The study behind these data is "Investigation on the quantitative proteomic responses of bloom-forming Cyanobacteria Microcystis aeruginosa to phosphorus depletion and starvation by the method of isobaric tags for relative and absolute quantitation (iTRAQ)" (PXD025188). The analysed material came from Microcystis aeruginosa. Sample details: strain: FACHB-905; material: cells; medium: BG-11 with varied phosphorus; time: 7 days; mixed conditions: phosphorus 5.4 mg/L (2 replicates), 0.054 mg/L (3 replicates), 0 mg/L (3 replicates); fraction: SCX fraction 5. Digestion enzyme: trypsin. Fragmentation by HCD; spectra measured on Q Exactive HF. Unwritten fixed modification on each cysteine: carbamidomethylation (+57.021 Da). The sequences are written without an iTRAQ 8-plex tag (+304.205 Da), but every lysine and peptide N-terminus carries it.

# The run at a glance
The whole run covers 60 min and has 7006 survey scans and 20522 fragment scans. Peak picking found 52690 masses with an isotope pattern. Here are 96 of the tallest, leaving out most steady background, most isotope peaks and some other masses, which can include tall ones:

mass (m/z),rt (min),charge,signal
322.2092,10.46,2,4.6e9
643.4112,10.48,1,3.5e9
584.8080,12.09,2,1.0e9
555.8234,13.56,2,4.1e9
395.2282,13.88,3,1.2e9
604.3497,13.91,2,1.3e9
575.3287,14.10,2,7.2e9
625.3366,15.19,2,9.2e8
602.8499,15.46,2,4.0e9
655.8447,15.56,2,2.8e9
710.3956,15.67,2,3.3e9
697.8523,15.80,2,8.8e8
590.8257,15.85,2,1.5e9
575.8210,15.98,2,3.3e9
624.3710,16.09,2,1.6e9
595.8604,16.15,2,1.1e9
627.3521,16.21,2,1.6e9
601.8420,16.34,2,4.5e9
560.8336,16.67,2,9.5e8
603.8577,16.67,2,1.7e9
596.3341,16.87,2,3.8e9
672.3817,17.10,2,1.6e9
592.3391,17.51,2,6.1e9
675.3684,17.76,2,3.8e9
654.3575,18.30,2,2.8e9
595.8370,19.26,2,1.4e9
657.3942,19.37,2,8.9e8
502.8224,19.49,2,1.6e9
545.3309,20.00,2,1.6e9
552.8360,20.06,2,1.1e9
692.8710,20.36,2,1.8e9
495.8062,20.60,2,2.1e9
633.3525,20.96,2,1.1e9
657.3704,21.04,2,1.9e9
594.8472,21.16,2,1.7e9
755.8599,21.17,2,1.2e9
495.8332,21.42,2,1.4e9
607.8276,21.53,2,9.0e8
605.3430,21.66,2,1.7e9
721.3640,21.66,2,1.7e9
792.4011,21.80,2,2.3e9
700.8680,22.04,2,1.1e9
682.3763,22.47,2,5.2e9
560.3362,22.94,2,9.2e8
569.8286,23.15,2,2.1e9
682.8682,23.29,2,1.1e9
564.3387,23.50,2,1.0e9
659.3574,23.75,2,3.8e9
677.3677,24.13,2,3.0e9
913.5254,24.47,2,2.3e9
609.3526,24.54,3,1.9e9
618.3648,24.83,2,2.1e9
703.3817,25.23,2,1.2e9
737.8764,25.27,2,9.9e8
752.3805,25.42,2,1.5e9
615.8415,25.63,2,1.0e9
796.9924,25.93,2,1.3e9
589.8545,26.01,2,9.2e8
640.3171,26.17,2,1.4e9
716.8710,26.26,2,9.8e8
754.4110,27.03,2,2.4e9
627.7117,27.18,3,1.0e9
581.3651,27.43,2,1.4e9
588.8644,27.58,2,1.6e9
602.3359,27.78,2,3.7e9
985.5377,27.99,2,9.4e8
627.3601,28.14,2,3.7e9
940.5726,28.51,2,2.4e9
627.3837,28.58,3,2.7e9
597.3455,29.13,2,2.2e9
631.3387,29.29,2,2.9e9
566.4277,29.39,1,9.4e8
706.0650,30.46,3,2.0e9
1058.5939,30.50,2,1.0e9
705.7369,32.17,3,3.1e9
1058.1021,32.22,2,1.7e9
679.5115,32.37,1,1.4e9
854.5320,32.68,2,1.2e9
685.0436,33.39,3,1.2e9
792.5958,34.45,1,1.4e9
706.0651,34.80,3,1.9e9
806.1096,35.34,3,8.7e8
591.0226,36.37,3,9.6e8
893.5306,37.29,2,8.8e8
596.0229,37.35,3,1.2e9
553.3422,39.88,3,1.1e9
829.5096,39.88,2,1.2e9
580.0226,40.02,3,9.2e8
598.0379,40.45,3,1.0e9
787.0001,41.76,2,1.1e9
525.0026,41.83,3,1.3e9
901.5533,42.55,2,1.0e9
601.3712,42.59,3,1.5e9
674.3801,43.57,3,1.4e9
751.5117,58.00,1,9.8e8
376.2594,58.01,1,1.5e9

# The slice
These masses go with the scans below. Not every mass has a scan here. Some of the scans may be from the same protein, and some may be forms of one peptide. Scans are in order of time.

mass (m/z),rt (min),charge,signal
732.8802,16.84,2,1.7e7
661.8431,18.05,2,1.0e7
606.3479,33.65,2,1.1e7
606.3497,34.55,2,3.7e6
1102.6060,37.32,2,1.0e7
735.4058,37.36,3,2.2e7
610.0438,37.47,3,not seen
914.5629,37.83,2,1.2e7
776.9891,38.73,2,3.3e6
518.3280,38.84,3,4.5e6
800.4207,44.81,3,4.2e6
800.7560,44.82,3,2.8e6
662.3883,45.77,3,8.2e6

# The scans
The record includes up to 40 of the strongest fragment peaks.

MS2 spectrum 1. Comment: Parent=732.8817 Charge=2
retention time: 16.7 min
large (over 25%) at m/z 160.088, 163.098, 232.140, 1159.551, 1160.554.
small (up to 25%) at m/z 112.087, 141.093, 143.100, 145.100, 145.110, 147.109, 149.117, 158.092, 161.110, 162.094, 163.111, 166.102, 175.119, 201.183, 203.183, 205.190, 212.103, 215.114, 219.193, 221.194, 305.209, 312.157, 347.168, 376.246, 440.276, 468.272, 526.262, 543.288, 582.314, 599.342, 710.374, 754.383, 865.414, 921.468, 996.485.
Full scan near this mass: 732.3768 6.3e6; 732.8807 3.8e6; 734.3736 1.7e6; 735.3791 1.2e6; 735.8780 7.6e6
Peaks accounted for:
y1 +R	175.12
y2 +G	232.14
y3 +D	347.17
y5 +PV	543.29
y7 +PN	754.38
y9 +NQ	996.49
b1 +Y	468.27
b2 +N	582.31
b3 +Q	710.37
b5 +PN	921.47
y1-NH3	158.09
y2-NH3	215.11
y5-NH3	526.26
y8-NH3	865.41
a1	440.28
int. PN	212.10
int. PVD	312.16
Imm-R-NH3	112.09
Assignment: YNQPNPVDGR with an M+1 precursor (99%)

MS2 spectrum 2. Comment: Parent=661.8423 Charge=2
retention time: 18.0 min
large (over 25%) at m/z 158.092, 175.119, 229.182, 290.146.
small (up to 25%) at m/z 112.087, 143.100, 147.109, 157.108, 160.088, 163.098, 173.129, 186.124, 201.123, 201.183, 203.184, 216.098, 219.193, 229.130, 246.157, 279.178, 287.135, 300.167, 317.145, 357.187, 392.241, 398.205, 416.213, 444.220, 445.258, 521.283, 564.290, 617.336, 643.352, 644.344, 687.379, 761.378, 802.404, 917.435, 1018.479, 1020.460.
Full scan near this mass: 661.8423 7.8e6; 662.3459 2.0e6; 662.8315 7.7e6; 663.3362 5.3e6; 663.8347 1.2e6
Peaks accounted for:
y1 +R	175.12
y4 +NVG	445.26
y6 +IE	687.38
y7 +D	802.40
y8 +N(deam)	917.44
b2 +TN(deam)	521.28
y1-H2O	157.11
y1-NH3	158.09
Imm-R-NH3	112.09
Assignment: TN(deam)DIENVGR (99%)

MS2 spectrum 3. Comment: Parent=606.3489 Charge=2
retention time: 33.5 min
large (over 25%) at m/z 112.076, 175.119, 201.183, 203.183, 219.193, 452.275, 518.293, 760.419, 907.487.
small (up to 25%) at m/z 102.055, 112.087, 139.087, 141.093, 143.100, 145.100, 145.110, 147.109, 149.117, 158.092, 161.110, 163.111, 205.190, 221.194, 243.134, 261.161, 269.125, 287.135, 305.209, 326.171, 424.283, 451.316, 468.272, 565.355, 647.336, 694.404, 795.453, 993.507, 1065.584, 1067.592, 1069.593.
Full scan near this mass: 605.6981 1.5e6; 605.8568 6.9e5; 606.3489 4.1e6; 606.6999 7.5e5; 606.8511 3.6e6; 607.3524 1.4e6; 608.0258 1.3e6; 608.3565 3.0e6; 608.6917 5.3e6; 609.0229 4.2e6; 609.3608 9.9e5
Peaks accounted for:
y1 +R	175.12
y4 +TLE	518.29
y5 +E	647.34
y6 +L	760.42
b1 +F	452.28
b3 +LE	694.40
b4 +T	795.45
y1-NH3	158.09
y2-NH3	287.14
a1	424.28
Imm-E	102.06
Imm-R-NH3	112.09
whole tag	305.21
Assignment: FLETLER (99%)

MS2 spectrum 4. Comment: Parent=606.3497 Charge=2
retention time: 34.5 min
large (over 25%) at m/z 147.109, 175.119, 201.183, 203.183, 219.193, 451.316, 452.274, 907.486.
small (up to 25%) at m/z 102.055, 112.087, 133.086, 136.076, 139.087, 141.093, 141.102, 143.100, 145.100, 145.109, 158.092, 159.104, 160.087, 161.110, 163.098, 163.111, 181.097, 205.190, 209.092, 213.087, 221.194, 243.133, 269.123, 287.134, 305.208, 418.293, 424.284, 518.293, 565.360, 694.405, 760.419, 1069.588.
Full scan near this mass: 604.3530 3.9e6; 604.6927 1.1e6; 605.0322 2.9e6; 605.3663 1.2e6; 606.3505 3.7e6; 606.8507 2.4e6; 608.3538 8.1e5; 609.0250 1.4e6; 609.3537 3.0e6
Same precursor as scan 3. Recurring here: that scan's b1, b3, y1, y4 and y6.
Peaks accounted for:
y1 +R	175.12
y4 +TLE	518.29
y6 +LE	760.42
b1 +F	452.27
b2 +L	565.36
b3 +E	694.41
y1-NH3	158.09
y2-NH3	287.13
a1	424.28
Imm-E	102.06
Imm-R-NH3	112.09
Assignment: FLETLER (95%)

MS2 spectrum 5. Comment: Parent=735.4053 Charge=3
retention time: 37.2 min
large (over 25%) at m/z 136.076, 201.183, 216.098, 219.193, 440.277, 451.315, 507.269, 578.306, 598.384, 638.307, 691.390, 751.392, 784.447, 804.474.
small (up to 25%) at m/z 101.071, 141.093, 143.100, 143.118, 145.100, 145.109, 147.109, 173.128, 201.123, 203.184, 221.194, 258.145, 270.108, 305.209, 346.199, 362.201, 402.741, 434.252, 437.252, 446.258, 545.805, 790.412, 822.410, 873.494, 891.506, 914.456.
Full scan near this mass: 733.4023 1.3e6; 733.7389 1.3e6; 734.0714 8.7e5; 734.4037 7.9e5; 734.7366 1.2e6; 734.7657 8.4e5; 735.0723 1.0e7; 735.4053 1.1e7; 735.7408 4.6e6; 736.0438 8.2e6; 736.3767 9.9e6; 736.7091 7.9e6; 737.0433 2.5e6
Peaks accounted for:
y1 +K	451.32
y2 +F	598.38
y4 +GE	784.45
b2 +SD	507.27
b3 +A	578.31
b4 +L	691.39
b5 +L	804.47
b6 +S	891.51
b6-H2O	873.49
int. SIG	258.15
Imm-Q	101.07
whole tag	305.21
Assignment: SDALLSQAESIGEFK with an M+1 precursor (99%)

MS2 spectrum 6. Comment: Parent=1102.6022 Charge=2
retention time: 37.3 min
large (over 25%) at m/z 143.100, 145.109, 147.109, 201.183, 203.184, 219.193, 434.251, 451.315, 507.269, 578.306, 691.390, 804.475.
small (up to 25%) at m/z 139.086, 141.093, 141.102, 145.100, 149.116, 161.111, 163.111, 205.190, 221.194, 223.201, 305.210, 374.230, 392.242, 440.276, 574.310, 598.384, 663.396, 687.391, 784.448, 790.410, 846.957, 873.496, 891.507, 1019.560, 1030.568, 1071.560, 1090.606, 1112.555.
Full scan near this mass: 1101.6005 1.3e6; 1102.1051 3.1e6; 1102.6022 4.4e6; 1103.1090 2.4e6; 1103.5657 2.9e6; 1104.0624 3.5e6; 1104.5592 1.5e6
Peaks accounted for:
y1 +K	451.32
y2 +F	598.38
y4 +GE	784.45
b1 +S	392.24
b2 +D	507.27
b3 +A	578.31
b4 +L	691.39
b5 +L	804.48
b6 +S	891.51
b7 +Q	1019.56
b8 +A	1090.61
b6-H2O	873.50
a4	663.40
whole tag	305.21
Assignment: SDALLSQAESIGEFK with an M+1 precursor (99%)

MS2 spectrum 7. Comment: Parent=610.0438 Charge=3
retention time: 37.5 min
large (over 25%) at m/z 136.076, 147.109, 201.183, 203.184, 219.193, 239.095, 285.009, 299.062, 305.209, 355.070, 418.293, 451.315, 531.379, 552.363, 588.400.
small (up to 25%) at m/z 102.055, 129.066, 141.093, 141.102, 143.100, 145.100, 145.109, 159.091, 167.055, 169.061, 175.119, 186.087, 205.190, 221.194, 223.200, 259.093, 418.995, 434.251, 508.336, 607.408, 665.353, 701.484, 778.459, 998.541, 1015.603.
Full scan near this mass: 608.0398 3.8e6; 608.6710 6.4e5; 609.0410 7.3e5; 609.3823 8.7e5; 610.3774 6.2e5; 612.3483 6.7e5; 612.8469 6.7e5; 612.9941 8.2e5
Peaks accounted for:
y1 +K	451.32
y2 +T	552.36
b1 +L	418.29
b2 +I	531.38
b3 +G	588.40
b4 +I	701.48
b7 +EGQ	1015.60
Imm-E	102.06
whole tag	305.21
Assignment: LIGIEGQFITK with an M+1 precursor (99%)

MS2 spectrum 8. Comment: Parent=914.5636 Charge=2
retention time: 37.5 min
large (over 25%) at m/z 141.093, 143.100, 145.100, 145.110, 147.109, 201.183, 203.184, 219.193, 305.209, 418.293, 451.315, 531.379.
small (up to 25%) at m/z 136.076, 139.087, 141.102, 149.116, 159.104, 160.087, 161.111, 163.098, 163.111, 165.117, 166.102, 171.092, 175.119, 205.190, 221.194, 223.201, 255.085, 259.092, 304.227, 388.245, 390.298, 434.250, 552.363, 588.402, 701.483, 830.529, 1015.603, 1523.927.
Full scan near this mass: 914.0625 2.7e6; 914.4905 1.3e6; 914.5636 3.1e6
Peaks accounted for:
y1 +K	451.32
y2 +T	552.36
b1 +L	418.29
b2 +I	531.38
b3 +G	588.40
b4 +I	701.48
b5 +E	830.53
b7 +GQ	1015.60
a1	390.30
whole tag	305.21
Assignment: LIGIEGQFITK with an M+1 precursor (99%)

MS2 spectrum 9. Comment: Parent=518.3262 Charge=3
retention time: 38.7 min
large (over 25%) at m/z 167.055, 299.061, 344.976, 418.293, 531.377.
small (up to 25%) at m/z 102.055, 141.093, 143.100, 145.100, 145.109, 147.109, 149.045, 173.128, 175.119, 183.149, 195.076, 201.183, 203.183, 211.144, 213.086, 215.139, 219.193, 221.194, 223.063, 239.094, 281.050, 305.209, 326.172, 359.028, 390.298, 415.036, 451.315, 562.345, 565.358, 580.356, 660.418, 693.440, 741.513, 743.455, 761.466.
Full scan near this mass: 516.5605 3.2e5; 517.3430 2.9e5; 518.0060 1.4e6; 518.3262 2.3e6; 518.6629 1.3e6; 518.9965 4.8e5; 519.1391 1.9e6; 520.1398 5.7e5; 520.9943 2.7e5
Peaks accounted for:
y1 +K	451.32
y2 +E	580.36
y3 +L	693.44
b1 +L	418.29
b2 +L	531.38
b3 +E	660.42
y2-H2O	562.35
a1	390.30
Imm-E	102.06
whole tag	305.21
Assignment: LLESILEK (90%)

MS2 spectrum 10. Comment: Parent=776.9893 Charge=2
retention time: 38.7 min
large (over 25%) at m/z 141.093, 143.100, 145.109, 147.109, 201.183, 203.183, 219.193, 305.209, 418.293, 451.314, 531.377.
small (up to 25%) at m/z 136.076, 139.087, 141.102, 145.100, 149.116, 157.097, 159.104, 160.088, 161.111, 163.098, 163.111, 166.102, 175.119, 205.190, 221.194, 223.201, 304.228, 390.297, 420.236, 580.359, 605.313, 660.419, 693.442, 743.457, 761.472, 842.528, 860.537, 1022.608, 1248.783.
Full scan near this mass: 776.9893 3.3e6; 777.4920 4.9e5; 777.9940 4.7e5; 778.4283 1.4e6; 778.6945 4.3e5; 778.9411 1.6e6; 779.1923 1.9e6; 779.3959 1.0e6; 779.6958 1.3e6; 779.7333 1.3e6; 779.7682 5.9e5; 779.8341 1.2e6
Same neutral mass as scan 9, at another charge and at about the same time. The peaks in common include that scan's b1, b2, b3, y1, y2 and y3.
Peaks accounted for:
y1 +K	451.31
y2 +E	580.36
y3 +L	693.44
y6 +ESI	1022.61
b1 +L	418.29
b2 +L	531.38
b3 +E	660.42
b5 +SI	860.54
b5-H2O	842.53
a1	390.30
whole tag	305.21
Assignment: LLESILEK (99%)

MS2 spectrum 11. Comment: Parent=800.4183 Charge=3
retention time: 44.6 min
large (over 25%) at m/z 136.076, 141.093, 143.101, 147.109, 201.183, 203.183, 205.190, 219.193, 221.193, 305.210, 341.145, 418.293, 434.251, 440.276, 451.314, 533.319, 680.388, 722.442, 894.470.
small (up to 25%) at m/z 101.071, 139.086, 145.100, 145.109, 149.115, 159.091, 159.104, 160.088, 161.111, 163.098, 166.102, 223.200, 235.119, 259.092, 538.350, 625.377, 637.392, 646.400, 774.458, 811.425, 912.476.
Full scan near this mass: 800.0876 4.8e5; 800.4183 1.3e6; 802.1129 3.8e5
Peaks accounted for:
y1 +K	451.31
y2 +W	637.39
b1 +E	434.25
b2 +V	533.32
b3 +F	680.39
b4 +M	811.43
b5 +T	912.48
b5-H2O	894.47
Imm-Q	101.07
Imm-Y	136.08
Imm-W	159.09
whole tag	305.21
Assignment: EVFMTLSQTYQEWK with an M+1 precursor (55%); alternatively EVFMTLSQ(deam)TYQEWK (30%); alternatively EVFMTLSQTYQ(deam)EWK (15%)

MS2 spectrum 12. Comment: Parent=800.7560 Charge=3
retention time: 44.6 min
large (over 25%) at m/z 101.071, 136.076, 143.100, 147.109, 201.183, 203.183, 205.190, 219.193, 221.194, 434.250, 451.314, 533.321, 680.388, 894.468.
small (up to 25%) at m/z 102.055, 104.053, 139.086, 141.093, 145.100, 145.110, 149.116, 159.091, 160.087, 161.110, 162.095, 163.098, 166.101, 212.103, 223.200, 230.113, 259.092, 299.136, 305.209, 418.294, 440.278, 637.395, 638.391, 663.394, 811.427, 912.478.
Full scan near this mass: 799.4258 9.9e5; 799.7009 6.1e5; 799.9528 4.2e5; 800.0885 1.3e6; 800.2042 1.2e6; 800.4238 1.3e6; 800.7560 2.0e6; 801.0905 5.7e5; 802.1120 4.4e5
Peaks accounted for:
y1 +K	451.31
y2 +W	637.40
b1 +E	434.25
b2 +V	533.32
b3 +F	680.39
b4 +M	811.43
b5 +T	912.48
b5-H2O	894.47
int. QT-H2O	212.10
int. QT	230.11
Imm-Q	101.07
Imm-E	102.06
Imm-M	104.05
Imm-Y	136.08
Imm-W	159.09
whole tag	305.21
Assignment: EVFMTLSQTYQEWK with an M+2 precursor (95%)

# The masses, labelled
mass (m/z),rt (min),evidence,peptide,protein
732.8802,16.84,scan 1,YNQPNPVDGR with an M+1 precursor,Putative aldo/keto reductase (B0JFK6)
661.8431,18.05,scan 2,TN(deam)DIENVGR,alaS
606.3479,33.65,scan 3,FLETLER,alaS
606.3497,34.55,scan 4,FLETLER,alaS
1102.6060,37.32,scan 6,SDALLSQAESIGEFK with an M+1 precursor,alaS
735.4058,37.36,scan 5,SDALLSQAESIGEFK with an M+1 precursor,alaS
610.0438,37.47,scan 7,LIGIEGQFITK with an M+1 precursor,alaS
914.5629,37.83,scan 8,LIGIEGQFITK with an M+1 precursor,alaS
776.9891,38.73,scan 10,LLESILEK,alaS
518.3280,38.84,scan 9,LLESILEK,alaS
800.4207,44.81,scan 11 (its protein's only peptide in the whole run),EVFMTLSQTYQEWK with an M+1 precursor (uncertain),Flagellar assembly protein H (B0JI82) (rests on one peptide)
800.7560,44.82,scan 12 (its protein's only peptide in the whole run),EVFMTLSQTYQEWK with an M+2 precursor,Flagellar assembly protein H (B0JI82) (rests on one peptide)
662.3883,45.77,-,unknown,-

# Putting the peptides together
- Scans 2, 3, 4, 5, 6, 7, 8, 9 and 10: 5 peptides of Alanine--tRNA ligase (alaS, B0JI84). These scans cover residues 72-80, 314-324, 358-364, 368-375 and 753-767 of its 874 residues.